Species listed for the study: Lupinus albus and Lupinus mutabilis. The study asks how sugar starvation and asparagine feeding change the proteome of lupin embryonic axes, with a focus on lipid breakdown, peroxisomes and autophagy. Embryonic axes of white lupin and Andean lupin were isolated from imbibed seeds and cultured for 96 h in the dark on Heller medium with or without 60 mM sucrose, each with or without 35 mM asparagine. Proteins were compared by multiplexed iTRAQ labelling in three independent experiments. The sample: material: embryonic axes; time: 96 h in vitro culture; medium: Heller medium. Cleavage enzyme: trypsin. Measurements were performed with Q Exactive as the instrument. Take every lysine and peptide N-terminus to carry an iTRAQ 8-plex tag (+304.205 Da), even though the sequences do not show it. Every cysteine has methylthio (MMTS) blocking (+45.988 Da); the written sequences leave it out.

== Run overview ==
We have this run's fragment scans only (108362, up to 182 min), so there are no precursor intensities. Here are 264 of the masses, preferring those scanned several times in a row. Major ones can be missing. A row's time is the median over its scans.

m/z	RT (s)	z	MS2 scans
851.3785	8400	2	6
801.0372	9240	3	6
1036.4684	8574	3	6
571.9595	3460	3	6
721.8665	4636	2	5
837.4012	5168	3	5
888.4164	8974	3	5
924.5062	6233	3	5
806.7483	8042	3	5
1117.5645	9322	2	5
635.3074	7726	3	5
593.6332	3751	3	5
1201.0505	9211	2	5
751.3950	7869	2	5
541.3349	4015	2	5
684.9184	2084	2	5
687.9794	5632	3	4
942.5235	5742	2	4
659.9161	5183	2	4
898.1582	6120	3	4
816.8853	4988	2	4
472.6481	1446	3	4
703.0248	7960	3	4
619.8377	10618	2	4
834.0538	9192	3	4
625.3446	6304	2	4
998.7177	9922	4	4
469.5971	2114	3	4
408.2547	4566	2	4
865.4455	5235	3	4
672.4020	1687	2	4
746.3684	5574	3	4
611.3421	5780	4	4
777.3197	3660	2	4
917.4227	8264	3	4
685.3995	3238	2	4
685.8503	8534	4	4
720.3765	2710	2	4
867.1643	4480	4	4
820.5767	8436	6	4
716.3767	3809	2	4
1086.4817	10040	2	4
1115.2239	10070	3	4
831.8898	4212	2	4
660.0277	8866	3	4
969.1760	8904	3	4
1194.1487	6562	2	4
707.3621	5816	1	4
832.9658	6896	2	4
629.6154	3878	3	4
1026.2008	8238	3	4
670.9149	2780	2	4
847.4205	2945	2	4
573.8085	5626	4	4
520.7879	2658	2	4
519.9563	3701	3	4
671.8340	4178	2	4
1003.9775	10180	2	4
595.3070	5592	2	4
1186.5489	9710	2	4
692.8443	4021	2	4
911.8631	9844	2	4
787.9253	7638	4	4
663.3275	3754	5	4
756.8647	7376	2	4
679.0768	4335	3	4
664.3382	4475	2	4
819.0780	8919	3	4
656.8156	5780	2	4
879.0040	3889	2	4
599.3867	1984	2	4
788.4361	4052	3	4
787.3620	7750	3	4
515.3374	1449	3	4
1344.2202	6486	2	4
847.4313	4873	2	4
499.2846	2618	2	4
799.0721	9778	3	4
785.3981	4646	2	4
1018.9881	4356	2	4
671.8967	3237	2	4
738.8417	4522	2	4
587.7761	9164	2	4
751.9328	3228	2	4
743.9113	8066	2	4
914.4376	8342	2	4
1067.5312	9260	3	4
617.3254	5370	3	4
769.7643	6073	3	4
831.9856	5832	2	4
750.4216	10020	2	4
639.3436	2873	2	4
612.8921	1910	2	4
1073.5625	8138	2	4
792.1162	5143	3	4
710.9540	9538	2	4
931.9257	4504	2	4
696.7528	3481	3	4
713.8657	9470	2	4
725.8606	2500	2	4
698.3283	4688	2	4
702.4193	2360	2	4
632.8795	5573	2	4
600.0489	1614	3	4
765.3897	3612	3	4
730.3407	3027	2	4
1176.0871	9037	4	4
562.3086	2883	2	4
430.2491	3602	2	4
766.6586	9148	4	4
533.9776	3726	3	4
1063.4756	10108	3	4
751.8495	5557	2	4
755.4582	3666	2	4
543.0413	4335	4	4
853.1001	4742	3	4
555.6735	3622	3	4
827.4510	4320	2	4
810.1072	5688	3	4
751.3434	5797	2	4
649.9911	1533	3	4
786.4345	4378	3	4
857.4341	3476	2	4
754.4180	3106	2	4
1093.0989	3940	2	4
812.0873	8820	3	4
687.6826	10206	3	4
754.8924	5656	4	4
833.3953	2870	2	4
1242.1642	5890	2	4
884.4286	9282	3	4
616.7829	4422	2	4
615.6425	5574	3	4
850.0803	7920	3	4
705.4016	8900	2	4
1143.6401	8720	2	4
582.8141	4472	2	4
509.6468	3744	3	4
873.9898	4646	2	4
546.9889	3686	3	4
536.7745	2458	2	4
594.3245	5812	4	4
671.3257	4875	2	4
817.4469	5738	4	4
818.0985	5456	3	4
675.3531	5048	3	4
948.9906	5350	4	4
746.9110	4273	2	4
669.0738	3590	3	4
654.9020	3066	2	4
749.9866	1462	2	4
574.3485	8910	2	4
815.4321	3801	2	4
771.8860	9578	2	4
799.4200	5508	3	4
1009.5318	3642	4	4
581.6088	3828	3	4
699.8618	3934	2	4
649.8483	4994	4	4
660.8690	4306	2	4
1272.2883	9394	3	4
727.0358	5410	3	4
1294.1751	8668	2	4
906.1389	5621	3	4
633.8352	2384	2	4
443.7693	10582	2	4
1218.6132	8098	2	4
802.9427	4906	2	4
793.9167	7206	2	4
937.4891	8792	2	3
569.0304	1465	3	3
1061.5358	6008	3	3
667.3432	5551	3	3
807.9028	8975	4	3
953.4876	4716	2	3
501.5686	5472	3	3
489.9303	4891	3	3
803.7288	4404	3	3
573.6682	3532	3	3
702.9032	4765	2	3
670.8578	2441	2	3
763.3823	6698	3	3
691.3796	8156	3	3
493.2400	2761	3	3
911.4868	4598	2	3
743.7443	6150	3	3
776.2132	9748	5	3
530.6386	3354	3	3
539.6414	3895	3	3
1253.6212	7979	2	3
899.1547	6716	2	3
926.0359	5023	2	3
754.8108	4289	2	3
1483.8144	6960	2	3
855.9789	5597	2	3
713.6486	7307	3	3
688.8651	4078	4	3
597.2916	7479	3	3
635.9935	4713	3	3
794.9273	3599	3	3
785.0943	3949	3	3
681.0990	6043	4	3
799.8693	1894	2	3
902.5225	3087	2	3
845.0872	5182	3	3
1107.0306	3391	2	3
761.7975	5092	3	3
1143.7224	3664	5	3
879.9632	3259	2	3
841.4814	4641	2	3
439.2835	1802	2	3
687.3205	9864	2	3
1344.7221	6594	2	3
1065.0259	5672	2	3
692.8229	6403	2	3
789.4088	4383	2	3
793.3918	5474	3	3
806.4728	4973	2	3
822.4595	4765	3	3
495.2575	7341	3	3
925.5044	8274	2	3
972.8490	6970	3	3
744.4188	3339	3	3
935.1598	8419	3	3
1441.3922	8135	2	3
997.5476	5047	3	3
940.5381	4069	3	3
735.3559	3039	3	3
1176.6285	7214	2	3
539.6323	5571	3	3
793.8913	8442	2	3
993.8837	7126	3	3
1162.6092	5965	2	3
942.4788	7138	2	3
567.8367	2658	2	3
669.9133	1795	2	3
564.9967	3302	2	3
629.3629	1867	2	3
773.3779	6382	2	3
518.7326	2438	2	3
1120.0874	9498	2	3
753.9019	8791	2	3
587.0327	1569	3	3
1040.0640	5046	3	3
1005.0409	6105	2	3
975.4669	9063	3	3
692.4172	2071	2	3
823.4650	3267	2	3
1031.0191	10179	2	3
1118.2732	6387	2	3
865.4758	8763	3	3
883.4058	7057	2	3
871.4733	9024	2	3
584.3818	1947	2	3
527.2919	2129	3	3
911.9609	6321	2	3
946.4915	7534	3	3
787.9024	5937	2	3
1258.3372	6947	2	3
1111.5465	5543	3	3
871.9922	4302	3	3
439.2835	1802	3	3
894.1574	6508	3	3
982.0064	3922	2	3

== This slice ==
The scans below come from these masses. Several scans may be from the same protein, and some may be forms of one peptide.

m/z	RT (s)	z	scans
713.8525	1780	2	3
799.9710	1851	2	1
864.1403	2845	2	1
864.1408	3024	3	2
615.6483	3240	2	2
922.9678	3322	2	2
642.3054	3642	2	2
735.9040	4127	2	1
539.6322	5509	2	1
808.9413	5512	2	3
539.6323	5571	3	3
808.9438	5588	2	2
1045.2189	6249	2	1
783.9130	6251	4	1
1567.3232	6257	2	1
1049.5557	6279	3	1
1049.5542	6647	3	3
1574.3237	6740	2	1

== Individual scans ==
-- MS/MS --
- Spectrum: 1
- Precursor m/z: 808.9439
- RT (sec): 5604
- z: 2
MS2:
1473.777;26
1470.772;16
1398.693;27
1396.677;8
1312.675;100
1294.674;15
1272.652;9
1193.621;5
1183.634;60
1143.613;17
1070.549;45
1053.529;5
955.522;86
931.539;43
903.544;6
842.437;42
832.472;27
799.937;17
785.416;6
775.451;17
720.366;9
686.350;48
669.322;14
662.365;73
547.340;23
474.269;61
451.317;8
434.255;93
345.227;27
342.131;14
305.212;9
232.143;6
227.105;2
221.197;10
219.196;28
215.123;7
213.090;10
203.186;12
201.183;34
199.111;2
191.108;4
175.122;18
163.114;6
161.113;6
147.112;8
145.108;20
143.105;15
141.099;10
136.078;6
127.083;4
Assignment: no peptide assigned

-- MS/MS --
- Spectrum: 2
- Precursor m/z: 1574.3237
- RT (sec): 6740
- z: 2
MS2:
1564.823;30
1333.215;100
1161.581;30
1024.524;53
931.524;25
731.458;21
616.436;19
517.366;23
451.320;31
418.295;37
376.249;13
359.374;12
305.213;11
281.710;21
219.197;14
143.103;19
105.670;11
Assignment: LVVDEAINDDNSVIALHPDTMEK isolated at M+1 (possible); or LVVDEAINDDN[Deamidated]SVIALHPDTMEK (unlikely); or LVVDEAIN[Deamidated]DDNSVIALHPDTMEK (unlikely)
From: a variant or close relative of Putative vesicle-fusing ATPase (Lalb_Chr06g0175581, A0A6A4QHE9, Lupinus albus)
Fragment annotation, taking the likeliest candidate:
  451.320 y1+
  1024.524 y6+
  1161.581 y7+
  418.295 b1+
  517.366 b2+
  616.436 b3+
  731.458 b4+
  931.524 b6+
  1564.823 p-H2O++
  305.213 cleaved tag

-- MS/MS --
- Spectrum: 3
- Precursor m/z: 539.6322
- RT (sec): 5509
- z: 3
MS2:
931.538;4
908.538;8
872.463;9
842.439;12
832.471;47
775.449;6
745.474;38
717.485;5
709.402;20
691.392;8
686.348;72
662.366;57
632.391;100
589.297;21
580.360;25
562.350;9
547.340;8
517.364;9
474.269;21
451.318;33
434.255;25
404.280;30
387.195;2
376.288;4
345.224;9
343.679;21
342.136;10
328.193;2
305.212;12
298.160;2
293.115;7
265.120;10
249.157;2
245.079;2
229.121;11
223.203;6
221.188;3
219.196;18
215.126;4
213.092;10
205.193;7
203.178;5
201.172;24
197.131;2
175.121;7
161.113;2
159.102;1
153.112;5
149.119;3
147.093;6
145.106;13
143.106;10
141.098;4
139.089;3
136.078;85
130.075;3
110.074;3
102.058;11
Assignment: EIDIGVPDEVGR[Methyl] (possible); or EIDIGVPDE[Methyl]VGR (unlikely)
From: Putative vesicle-fusing ATPase (Lalb_Chr06g0175581, A0A6A4QHE9, Lupinus albus), if the peptide is right
Fragment annotation, taking the likeliest candidate:
  345.224 y3+
  474.269 y4+
  589.297 y5+
  686.348 y6+
  343.679 y6++
  842.439 y8+
  434.255 b1+
  547.340 b2+
  662.366 b3+
  775.449 b4+
  832.471 b5+
  931.538 b6+
  328.193 y3-NH3+
  229.121 y4-NH3++
  305.212 cleaved tag

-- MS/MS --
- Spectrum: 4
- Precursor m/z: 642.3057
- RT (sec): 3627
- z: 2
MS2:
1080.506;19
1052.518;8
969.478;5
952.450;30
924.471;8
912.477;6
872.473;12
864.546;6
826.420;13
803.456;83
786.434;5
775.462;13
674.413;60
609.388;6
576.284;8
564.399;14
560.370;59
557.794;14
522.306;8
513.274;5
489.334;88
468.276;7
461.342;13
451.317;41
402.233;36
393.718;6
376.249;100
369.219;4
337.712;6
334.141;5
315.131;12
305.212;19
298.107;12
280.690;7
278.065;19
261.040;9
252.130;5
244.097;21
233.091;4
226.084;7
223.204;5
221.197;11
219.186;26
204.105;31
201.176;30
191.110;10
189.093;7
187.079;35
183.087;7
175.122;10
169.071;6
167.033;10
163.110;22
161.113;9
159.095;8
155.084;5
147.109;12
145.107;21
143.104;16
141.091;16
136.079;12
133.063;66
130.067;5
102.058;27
Assignment: AIANECQAN (confident)
From: Putative vesicle-fusing ATPase (Lalb_Chr06g0175581, A0A6A4QHE9, Lupinus albus)
Fragment annotation:
  376.249 b1+
  489.334 b2+
  560.370 b3+
  674.413 b4+
  803.456 b5+
  952.450 b6+
  1080.506 b7+
  315.131 y3-NH3+
  786.434 b5-NH3+
  461.342 a2+
  775.462 a5+
  1052.518 a7+
  278.065 int. CQ
  305.212 cleaved tag

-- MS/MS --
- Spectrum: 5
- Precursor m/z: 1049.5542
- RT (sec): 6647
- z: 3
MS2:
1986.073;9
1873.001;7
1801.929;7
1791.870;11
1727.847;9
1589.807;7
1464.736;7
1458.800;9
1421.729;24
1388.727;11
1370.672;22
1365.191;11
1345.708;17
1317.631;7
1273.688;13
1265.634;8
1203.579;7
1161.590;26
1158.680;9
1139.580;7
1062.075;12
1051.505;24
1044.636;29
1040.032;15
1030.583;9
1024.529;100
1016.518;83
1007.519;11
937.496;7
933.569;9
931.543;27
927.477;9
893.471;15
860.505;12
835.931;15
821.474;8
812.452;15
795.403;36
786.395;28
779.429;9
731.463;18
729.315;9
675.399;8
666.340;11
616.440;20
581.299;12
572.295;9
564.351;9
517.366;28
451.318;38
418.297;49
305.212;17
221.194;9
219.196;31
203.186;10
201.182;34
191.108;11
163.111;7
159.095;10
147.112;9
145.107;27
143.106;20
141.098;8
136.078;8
Assignment: LVVDEAINDDNSVIALHPDTMEK (confident)
From: a variant or close relative of Putative vesicle-fusing ATPase (Lalb_Chr06g0175581, A0A6A4QHE9, Lupinus albus)
Fragment annotation:
  451.318 y1+
  812.452 y4+
  927.477 y5+
  1024.529 y6+
  1161.590 y7+
  581.299 y7++
  1345.708 y9+
  1458.800 y10+
  779.429 y11++
  937.496 y14++
  1365.191 y22++
  418.297 b1+
  517.366 b2+
  616.440 b3+
  731.463 b4+
  860.505 b5+
  931.543 b6+
  1044.636 b7+
  1158.680 b8+
  1273.688 b9+
  1388.727 b10+
  1589.807 b12+
  1801.929 b14+
  1873.001 b15+
  1986.073 b16+
  1062.075 b17++
  1007.519 y6-NH3+
  572.295 y7-H2O++
  305.212 cleaved tag

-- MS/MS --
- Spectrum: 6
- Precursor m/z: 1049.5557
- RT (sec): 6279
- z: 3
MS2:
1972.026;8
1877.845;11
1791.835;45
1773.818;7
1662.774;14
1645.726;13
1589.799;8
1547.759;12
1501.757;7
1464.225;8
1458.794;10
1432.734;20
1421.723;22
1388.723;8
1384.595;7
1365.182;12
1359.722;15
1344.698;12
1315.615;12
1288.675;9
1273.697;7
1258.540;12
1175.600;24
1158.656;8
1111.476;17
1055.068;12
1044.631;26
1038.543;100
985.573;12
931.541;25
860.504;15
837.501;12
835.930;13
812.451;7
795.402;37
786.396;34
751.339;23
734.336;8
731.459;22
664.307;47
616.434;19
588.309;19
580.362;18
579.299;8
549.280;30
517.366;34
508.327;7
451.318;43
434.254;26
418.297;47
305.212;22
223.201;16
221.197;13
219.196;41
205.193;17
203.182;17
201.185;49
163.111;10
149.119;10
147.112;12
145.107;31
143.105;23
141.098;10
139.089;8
Assignment: LVVDEAINDDNSVVALHPETMEK (confident)
From: Putative vesicle-fusing ATPase (Lalb_Chr06g0175581, A0A6A4QHE9, Lupinus albus)
Fragment annotation:
  451.318 y1+
  580.362 y2+
  812.451 y4+
  1038.543 y6+
  1175.600 y7+
  588.309 y7++
  1288.675 y8+
  1359.722 y9+
  1458.794 y10+
  1365.182 y22++
  418.297 b1+
  517.366 b2+
  616.434 b3+
  731.459 b4+
  860.504 b5+
  931.541 b6+
  1044.631 b7+
  1158.656 b8+
  1273.697 b9+
  1388.723 b10+
  1589.799 b12+
  1055.068 b17++
  579.299 y7-H2O++
  305.212 cleaved tag

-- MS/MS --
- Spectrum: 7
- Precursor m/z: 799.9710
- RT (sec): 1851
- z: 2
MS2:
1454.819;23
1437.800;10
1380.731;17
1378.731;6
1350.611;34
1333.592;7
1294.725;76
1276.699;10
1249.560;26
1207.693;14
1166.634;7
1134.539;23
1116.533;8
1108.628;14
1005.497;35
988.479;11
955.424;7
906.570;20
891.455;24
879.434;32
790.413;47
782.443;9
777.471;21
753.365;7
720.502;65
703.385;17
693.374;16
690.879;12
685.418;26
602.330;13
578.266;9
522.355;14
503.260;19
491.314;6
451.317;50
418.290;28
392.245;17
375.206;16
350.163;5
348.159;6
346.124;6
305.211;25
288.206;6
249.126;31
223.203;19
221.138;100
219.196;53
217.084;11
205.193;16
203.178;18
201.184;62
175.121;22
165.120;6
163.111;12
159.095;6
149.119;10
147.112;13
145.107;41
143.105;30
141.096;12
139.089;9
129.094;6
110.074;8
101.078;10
Assignment: SVSDADIRK (confident)
From: Putative vesicle-fusing ATPase (Lalb_Chr06g0175581, A0A6A4QHE9, Lupinus albus)
Fragment annotation:
  451.317 y1+
  720.502 y3+
  906.570 y5+
  1108.628 y7+
  1207.693 y8+
  392.245 b1+
  491.314 b2+
  693.374 b4+
  879.434 b6+
  305.211 cleaved tag

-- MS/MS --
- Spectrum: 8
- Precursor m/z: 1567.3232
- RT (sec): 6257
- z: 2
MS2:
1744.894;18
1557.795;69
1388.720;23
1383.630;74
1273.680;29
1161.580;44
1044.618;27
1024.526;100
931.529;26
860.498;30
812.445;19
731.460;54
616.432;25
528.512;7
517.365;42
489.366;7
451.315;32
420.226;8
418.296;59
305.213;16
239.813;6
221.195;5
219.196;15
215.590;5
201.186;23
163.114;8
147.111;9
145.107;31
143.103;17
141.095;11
Assignment: LVVDEAINDDNSVVALHPDTMEK isolated at M+1 (confident)
From: a variant or close relative of Putative vesicle-fusing ATPase (Lalb_Chr06g0175581, A0A6A4QHE9, Lupinus albus)
Fragment annotation:
  451.315 y1+
  812.445 y4+
  1024.526 y6+
  1161.580 y7+
  1744.894 y13+
  418.296 b1+
  517.365 b2+
  616.432 b3+
  731.460 b4+
  860.498 b5+
  931.529 b6+
  1044.618 b7+
  1273.680 b9+
  1388.720 b10+
  489.366 a2+
  1557.795 p-H2O++
  305.213 cleaved tag

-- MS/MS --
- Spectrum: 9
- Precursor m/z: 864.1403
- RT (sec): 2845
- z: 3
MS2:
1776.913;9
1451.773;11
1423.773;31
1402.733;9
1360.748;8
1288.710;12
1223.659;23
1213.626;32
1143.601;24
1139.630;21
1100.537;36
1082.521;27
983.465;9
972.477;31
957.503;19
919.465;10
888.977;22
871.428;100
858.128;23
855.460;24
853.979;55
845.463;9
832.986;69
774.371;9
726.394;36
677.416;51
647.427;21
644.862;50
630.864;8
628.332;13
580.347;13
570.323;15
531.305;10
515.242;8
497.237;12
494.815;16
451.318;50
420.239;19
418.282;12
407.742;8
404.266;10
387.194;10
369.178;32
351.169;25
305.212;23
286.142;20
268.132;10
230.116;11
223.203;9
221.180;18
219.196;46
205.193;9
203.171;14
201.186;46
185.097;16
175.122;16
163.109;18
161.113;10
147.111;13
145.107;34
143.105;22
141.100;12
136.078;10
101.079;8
Assignment: RELQETVQYPVEHPEK (probable)
From: Putative vesicle-fusing ATPase (Lalb_Chr06g0175581, A0A6A4QHE9, Lupinus albus)
Fragment annotation:
  451.318 y1+
  677.416 y3+
  407.742 y4++
  1139.630 y7+
  570.323 y7++
  531.305 b6++
  1288.710 b8+
  644.862 b8++
  1451.773 b9+
  726.394 b9++
  888.977 b12++
  957.503 b13++
  858.128 p-H2O+++
  136.078 Imm-Y
  305.212 cleaved tag

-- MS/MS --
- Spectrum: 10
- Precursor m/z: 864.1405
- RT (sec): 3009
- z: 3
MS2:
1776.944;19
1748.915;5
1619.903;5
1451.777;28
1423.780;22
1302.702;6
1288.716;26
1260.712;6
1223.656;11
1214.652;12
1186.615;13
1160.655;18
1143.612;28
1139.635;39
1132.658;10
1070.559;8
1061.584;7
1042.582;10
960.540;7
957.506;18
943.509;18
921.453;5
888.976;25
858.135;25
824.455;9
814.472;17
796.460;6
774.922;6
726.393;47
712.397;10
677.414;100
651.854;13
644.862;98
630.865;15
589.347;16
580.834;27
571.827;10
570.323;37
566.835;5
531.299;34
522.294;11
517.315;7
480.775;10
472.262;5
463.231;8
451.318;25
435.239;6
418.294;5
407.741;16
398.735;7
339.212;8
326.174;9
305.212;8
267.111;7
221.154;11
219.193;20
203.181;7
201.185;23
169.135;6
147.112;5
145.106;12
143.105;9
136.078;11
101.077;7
The same precursor as scan 9, but 3 min later. Recurring here: that scan's b9++, b12++, b13++, y1+, y3+, y4++, y7+ and y7++.
Assignment: RELQETVQYPVEHPEK (confident)
From: Putative vesicle-fusing ATPase (Lalb_Chr06g0175581, A0A6A4QHE9, Lupinus albus)
Fragment annotation:
  451.318 y1+
  677.414 y3+
  339.212 y3++
  814.472 y4+
  407.741 y4++
  943.509 y5+
  472.262 y5++
  1042.582 y6+
  1139.635 y7+
  570.323 y7++
  1302.702 y8+
  651.854 y8++
  960.540 b5+
  480.775 b5++
  1061.584 b6+
  531.299 b6++
  1160.655 b7+
  580.834 b7++
  1288.716 b8+
  644.862 b8++
  1451.777 b9+
  726.393 b9++
  774.922 b10++
  824.455 b11++
  1776.944 b12+
  888.976 b12++
  957.506 b13++
  1070.559 b15++
  796.460 y4-H2O+
  398.735 y4-H2O++
  522.294 b6-H2O++
  571.827 b7-H2O++
  1132.658 a7+
  1423.780 a9+
  858.135 p-H2O+++
  267.111 int. EH
  326.174 int. PVE
  463.231 int. PVEH
  136.078 Imm-Y
  305.212 cleaved tag

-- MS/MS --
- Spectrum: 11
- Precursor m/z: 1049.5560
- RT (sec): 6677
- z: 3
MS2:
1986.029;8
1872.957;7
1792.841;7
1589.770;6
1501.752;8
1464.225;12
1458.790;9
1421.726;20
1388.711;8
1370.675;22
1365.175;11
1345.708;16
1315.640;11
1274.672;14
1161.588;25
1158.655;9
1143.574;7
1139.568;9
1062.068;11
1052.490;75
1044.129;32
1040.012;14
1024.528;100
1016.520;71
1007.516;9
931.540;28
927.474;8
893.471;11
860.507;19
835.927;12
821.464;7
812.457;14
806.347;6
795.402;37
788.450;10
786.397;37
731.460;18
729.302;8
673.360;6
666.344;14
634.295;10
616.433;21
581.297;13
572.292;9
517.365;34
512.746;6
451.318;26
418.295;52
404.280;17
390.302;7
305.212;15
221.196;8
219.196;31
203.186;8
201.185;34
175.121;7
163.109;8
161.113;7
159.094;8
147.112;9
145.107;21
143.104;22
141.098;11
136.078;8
The same precursor as scan 5. Shared peaks include scan 5's y4+, y5+, y6+, y7+, y7++, y9+, y10+ and y22++.
Assignment: LVVDEAINDDNSVIALHPDTMEK (confident)
From: a variant or close relative of Putative vesicle-fusing ATPase (Lalb_Chr06g0175581, A0A6A4QHE9, Lupinus albus)
Fragment annotation:
  451.318 y1+
  812.457 y4+
  927.474 y5+
  1024.528 y6+
  1161.588 y7+
  581.297 y7++
  1274.672 y8+
  1345.708 y9+
  673.360 y9++
  1458.790 y10+
  1315.640 y21++
  1365.175 y22++
  418.295 b1+
  517.365 b2+
  616.433 b3+
  731.460 b4+
  860.507 b5+
  931.540 b6+
  1388.711 b10+
  1062.068 b17++
  1143.574 y7-H2O+
  572.292 y7-H2O++
  390.302 a1+
  305.212 cleaved tag

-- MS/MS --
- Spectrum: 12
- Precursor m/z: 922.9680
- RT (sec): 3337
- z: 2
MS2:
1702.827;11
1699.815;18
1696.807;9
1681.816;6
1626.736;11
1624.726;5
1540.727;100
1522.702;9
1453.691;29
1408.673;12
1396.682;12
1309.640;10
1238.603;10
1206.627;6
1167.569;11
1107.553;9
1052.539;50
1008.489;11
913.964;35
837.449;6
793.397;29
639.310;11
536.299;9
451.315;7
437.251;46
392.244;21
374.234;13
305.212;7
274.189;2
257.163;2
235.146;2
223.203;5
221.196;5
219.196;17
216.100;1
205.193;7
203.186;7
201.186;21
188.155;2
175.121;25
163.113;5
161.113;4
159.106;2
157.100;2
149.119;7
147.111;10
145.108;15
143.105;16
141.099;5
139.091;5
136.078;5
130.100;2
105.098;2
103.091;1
Assignment: SGSAADSQVVSDYVR (confident)
From: Proteasome subunit beta (Lalb_Chr08g0243471, A0A6A5MB17, Lupinus albus)
Fragment annotation:
  175.121 y1+
  274.189 y2+
  437.251 y3+
  639.310 y5+
  837.449 y7+
  1052.539 y9+
  1167.569 y10+
  1238.603 y11+
  1309.640 y12+
  1396.682 y13+
  1453.691 y14+
  392.244 b1+
  536.299 b3+
  793.397 b6+
  1008.489 b8+
  1107.553 b9+
  1206.627 b10+
  1408.673 b12+
  257.163 y2-NH3+
  913.964 p-H2O++
  216.100 int. SQ
  136.078 Imm-Y
  305.212 cleaved tag

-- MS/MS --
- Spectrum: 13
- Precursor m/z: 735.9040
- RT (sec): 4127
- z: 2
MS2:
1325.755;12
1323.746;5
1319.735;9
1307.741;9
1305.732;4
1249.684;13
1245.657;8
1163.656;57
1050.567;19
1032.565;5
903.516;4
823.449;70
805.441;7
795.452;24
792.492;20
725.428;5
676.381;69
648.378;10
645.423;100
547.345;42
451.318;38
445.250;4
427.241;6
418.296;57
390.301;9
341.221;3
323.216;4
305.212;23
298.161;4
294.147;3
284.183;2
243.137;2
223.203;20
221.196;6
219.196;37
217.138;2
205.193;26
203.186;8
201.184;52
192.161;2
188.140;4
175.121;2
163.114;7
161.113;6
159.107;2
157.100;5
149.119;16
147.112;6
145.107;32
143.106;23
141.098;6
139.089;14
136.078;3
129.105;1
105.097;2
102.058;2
Assignment: no peptide assigned

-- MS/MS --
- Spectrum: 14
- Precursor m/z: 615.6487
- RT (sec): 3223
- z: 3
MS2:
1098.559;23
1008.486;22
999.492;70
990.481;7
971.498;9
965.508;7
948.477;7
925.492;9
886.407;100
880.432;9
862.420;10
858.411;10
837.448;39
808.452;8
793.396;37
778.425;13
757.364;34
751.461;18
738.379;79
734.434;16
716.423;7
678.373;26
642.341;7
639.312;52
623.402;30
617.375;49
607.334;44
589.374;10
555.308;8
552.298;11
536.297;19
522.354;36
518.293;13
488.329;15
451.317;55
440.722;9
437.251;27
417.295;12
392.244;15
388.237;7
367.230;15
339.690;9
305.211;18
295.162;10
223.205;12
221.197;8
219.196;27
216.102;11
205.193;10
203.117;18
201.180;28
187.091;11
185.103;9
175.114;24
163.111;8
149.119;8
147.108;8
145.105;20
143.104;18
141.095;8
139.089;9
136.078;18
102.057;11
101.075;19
Same neutral mass as scan 12, at another charge, but 2 min earlier. Recurring here: that scan's b1+, b3+, b6+, b8+, y3+, y5+ and y7+.
Assignment: SGSAADSQVVSDYVR (confident)
From: Proteasome subunit beta (Lalb_Chr08g0243471, A0A6A5MB17, Lupinus albus)
Fragment annotation:
  437.251 y3+
  639.312 y5+
  738.379 y6+
  837.448 y7+
  965.508 y8+
  392.244 b1+
  536.297 b3+
  607.334 b4+
  678.373 b5+
  793.396 b6+
  880.432 b7+
  1008.486 b8+
  948.477 y8-NH3+
  518.293 b3-H2O+
  862.420 b7-H2O+
  990.481 b8-H2O+
  136.078 Imm-Y
  305.211 cleaved tag

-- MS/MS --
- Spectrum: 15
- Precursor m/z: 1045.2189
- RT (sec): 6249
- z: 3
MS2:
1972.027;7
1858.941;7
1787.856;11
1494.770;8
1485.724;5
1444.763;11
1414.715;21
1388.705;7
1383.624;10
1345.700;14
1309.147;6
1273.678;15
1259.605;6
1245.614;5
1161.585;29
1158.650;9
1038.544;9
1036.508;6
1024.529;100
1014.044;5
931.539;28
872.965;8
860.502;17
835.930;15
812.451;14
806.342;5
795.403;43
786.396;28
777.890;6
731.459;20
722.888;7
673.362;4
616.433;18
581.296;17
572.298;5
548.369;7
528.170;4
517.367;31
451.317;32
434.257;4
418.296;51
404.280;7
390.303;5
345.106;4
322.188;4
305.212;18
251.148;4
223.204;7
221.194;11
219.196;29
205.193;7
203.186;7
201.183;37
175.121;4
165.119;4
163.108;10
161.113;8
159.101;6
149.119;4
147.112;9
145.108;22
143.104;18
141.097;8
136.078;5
Assignment: LVVDEAINDDNSVVALHPDTMEK isolated at M+1 (confident)
From: a variant or close relative of Putative vesicle-fusing ATPase (Lalb_Chr06g0175581, A0A6A4QHE9, Lupinus albus)
Fragment annotation:
  451.317 y1+
  812.451 y4+
  1024.529 y6+
  1161.585 y7+
  581.296 y7++
  1345.700 y9+
  673.362 y9++
  1444.763 y10+
  722.888 y10++
  872.965 y13++
  418.296 b1+
  517.367 b2+
  616.433 b3+
  731.459 b4+
  860.502 b5+
  931.539 b6+
  1158.650 b8+
  1273.678 b9+
  1388.705 b10+
  1858.941 b15+
  1972.027 b16+
  572.298 y7-H2O++
  1036.508 y16-NH3++
  1485.724 b11-NH3+
  390.303 a1+
  251.148 int. LH
  322.188 int. ALH
  345.106 int. NDD
  305.212 cleaved tag

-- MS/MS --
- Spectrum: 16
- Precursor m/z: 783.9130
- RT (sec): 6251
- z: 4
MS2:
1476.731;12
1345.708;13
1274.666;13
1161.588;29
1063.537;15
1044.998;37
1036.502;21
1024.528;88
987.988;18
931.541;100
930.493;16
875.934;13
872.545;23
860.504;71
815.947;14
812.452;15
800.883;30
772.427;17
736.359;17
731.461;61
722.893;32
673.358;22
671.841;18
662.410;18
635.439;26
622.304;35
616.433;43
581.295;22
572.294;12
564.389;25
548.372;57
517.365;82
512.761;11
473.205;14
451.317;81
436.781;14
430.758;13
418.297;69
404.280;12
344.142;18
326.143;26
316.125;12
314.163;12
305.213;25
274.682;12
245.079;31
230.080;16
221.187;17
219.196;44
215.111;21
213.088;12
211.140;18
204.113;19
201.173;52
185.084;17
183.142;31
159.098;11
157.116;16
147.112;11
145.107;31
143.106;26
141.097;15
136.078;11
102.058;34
Assignment: LVVDEAINDDNSVVALHPDTMEK (confident)
From: a variant or close relative of Putative vesicle-fusing ATPase (Lalb_Chr06g0175581, A0A6A4QHE9, Lupinus albus)
Fragment annotation:
  451.317 y1+
  812.452 y4+
  1024.528 y6+
  1161.588 y7+
  581.295 y7++
  1274.666 y8+
  1345.708 y9+
  673.358 y9++
  722.893 y10++
  772.427 y11++
  815.947 y12++
  987.988 y15++
  418.297 b1+
  517.365 b2+
  616.433 b3+
  731.461 b4+
  860.504 b5+
  931.541 b6+
  572.294 y7-H2O++
  1036.502 y16-NH3++
  213.088 int. PD
  245.079 int. DE
  305.213 cleaved tag

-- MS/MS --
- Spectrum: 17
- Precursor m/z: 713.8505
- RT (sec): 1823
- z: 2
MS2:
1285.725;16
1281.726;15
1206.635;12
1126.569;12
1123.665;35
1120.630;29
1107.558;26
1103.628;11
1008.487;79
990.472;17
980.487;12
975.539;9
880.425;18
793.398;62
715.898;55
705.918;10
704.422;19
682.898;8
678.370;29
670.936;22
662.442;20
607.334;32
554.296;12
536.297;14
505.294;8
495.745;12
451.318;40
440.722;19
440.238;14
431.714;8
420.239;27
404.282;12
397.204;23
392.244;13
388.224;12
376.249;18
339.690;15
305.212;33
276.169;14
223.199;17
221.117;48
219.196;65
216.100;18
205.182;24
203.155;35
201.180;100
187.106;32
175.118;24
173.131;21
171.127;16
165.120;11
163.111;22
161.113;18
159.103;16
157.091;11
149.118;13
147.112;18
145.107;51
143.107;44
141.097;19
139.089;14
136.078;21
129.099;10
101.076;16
Compared with scan 12, the neutral mass is about 418.23 Da lighter. The peaks in common include that scan's b1+, b3+, b6+, b8+, b9+ and b10+.
Assignment: SGSAADSQVVSD (confident)
From: Proteasome subunit beta (Lalb_Chr08g0243471, A0A6A5MB17, Lupinus albus)
Fragment annotation:
  392.244 b1+
  536.297 b3+
  607.334 b4+
  678.370 b5+
  793.398 b6+
  880.425 b7+
  1008.487 b8+
  1107.558 b9+
  1206.635 b10+
  990.472 b8-H2O+
  980.487 a8+
  305.212 cleaved tag

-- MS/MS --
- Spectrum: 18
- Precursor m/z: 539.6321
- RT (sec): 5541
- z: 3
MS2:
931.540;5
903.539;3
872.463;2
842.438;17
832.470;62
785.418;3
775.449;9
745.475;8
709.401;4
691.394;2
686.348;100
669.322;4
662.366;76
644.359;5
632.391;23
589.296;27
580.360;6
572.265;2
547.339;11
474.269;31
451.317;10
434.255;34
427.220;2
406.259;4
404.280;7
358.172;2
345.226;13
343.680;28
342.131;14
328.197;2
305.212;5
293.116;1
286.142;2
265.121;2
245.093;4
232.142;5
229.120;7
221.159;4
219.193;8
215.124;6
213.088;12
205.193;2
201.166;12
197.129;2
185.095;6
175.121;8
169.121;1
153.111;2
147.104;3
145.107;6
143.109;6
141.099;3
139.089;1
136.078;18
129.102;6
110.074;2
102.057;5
Assignment: no confident match

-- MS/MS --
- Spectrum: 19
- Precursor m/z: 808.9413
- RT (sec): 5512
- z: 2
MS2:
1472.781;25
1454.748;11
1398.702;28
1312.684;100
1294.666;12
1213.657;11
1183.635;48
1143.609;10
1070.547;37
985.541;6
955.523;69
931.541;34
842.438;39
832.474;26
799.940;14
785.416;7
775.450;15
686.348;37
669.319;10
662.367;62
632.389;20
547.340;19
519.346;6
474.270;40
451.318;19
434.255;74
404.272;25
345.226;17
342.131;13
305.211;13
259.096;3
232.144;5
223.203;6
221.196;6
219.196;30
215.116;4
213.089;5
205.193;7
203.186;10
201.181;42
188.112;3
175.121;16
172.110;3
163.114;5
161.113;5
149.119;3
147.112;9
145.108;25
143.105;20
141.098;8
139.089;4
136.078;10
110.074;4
Assignment: EIDIGVPDE[Methyl]VGR (likely)
From: Putative vesicle-fusing ATPase (Lalb_Chr06g0175581, A0A6A4QHE9, Lupinus albus), if the peptide is right
Fragment annotation:
  175.121 y1+
  232.144 y2+
  474.270 y4+
  686.348 y6+
  785.416 y7+
  842.438 y8+
  955.523 y9+
  1070.547 y10+
  1183.635 y11+
  434.255 b1+
  547.340 b2+
  662.367 b3+
  775.450 b4+
  832.474 b5+
  931.541 b6+
  215.116 y2-NH3+
  669.319 y6-NH3+
  519.346 a2+
  799.940 p-H2O++
  213.089 int. PD
  305.211 cleaved tag

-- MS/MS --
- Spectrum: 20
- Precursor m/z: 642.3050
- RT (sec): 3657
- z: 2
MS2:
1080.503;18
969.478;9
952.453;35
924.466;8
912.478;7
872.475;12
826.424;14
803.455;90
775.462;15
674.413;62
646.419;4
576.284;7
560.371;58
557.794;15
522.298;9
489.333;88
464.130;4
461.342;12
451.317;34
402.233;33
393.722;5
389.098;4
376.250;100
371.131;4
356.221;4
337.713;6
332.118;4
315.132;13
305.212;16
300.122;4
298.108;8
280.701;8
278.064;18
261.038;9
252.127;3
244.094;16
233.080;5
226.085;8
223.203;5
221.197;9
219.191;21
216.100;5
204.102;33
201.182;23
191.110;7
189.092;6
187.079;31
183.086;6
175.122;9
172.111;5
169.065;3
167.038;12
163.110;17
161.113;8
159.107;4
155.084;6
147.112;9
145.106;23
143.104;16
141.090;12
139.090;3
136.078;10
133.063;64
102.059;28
The same precursor as scan 4. Shared peaks include that scan's b1+, b2+, b3+, b4+, b5+, b6+ and b7+.
Assignment: AIANECQAN (confident)
From: Putative vesicle-fusing ATPase (Lalb_Chr06g0175581, A0A6A4QHE9, Lupinus albus)
Fragment annotation:
  376.250 b1+
  489.333 b2+
  560.371 b3+
  674.413 b4+
  803.455 b5+
  952.453 b6+
  1080.503 b7+
  315.132 y3-NH3+
  464.130 y4-NH3+
  461.342 a2+
  646.419 a4+
  775.462 a5+
  244.094 int. NE
  278.064 int. CQ
  305.212 cleaved tag

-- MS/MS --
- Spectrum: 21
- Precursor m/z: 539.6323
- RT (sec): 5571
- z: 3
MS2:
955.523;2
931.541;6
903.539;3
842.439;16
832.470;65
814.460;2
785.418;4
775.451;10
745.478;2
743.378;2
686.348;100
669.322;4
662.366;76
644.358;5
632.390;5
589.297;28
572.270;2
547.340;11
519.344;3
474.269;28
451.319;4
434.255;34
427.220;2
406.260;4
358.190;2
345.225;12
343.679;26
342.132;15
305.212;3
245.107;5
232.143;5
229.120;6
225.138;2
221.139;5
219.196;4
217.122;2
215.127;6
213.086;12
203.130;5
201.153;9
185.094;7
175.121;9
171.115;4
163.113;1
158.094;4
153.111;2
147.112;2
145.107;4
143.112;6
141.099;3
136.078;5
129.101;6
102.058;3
Assignment: EIDIGVPDE[Methyl]VGR (possible)
From: Putative vesicle-fusing ATPase (Lalb_Chr06g0175581, A0A6A4QHE9, Lupinus albus), if the peptide is right
Fragment annotation:
  175.121 y1+
  232.143 y2+
  474.269 y4+
  589.297 y5+
  686.348 y6+
  343.679 y6++
  785.418 y7+
  842.439 y8+
  955.523 y9+
  434.255 b1+
  547.340 b2+
  662.366 b3+
  775.451 b4+
  832.470 b5+
  931.541 b6+
  158.094 y1-NH3+
  572.270 y5-NH3+
  669.322 y6-NH3+
  644.358 b3-H2O+
  814.460 b5-H2O+
  406.260 a1+
  519.344 a2+
  171.115 int. IG
  185.094 int. PD-CO
  213.086 int. PD
  229.120 int. ID
  305.212 cleaved tag

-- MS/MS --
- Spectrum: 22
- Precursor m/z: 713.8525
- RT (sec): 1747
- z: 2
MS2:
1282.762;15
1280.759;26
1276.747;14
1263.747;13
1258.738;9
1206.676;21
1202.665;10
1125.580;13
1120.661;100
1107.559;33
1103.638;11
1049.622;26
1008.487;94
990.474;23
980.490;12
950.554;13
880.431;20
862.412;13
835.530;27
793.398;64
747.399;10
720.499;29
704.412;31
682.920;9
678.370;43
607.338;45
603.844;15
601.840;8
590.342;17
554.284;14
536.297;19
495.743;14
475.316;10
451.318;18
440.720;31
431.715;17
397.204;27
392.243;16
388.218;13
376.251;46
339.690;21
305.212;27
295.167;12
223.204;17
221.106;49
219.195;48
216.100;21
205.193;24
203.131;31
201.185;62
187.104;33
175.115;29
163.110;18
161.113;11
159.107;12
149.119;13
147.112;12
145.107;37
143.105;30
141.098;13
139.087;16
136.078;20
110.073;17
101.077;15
Same precursor as scan 17. Shared peaks include that scan's b1+, b3+, b4+, b5+, b6+, b7+, b8+ and b9+.
Assignment: SGSAADSQVVSD (confident)
From: Proteasome subunit beta (Lalb_Chr08g0243471, A0A6A5MB17, Lupinus albus)
Fragment annotation:
  392.243 b1+
  536.297 b3+
  607.338 b4+
  678.370 b5+
  793.398 b6+
  880.431 b7+
  1008.487 b8+
  1107.559 b9+
  862.412 b7-H2O+
  990.474 b8-H2O+
  980.490 a8+
  305.212 cleaved tag

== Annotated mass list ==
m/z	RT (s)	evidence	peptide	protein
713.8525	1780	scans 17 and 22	SGSAADSQVVSD	Proteasome subunit beta (A0A6A5MB17)
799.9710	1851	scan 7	SVSDADIRK	Putative vesicle-fusing ATPase (A0A6A4QHE9)
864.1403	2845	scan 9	RELQETVQYPVEHPEK	Putative vesicle-fusing ATPase (A0A6A4QHE9)
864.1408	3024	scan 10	RELQETVQYPVEHPEK	Putative vesicle-fusing ATPase (A0A6A4QHE9)
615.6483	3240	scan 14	SGSAADSQVVSDYVR	Proteasome subunit beta (A0A6A5MB17)
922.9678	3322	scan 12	SGSAADSQVVSDYVR	Proteasome subunit beta (A0A6A5MB17)
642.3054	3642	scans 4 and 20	AIANECQAN	Putative vesicle-fusing ATPase (A0A6A4QHE9)
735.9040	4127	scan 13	unlabelled	-
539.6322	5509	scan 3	EIDIGVPDEVGR[Methyl] (only a guess)	Putative vesicle-fusing ATPase (A0A6A4QHE9), if the peptide is right
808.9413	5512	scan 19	EIDIGVPDE[Methyl]VGR (uncertain)	Putative vesicle-fusing ATPase (A0A6A4QHE9), if the peptide is right
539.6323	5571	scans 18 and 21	EIDIGVPDE[Methyl]VGR (only a guess)	Putative vesicle-fusing ATPase (A0A6A4QHE9), if the peptide is right
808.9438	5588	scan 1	unlabelled	-
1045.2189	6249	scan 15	LVVDEAINDDNSVVALHPDTMEK isolated at M+1	a variant or close relative of Putative vesicle-fusing ATPase (A0A6A4QHE9)
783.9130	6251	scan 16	LVVDEAINDDNSVVALHPDTMEK	a variant or close relative of Putative vesicle-fusing ATPase (A0A6A4QHE9)
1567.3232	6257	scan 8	LVVDEAINDDNSVVALHPDTMEK isolated at M+1	a variant or close relative of Putative vesicle-fusing ATPase (A0A6A4QHE9)
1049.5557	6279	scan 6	LVVDEAINDDNSVVALHPETMEK	Putative vesicle-fusing ATPase (A0A6A4QHE9)
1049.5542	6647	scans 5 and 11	LVVDEAINDDNSVIALHPDTMEK	a variant or close relative of Putative vesicle-fusing ATPase (A0A6A4QHE9)
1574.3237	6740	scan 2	LVVDEAINDDNSVIALHPDTMEK isolated at M+1 (uncertain)	a variant or close relative of Putative vesicle-fusing ATPase (A0A6A4QHE9)

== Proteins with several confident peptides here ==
- Scans 2, 4, 5, 6, 7, 8, 9, 10, 11, 15, 16 and 20: 6 peptides of Putative vesicle-fusing ATPase (Lalb_Chr06g0175581, A0A6A4QHE9, Lupinus albus) or of its close relatives. Scans 3, 19 and 21 may belong here too.
- Scans 12, 14, 17 and 22: 2 peptides of Proteasome subunit beta (Lalb_Chr08g0243471, A0A6A5MB17, Lupinus albus). These scans cover residues 60-74 of its 234 residues.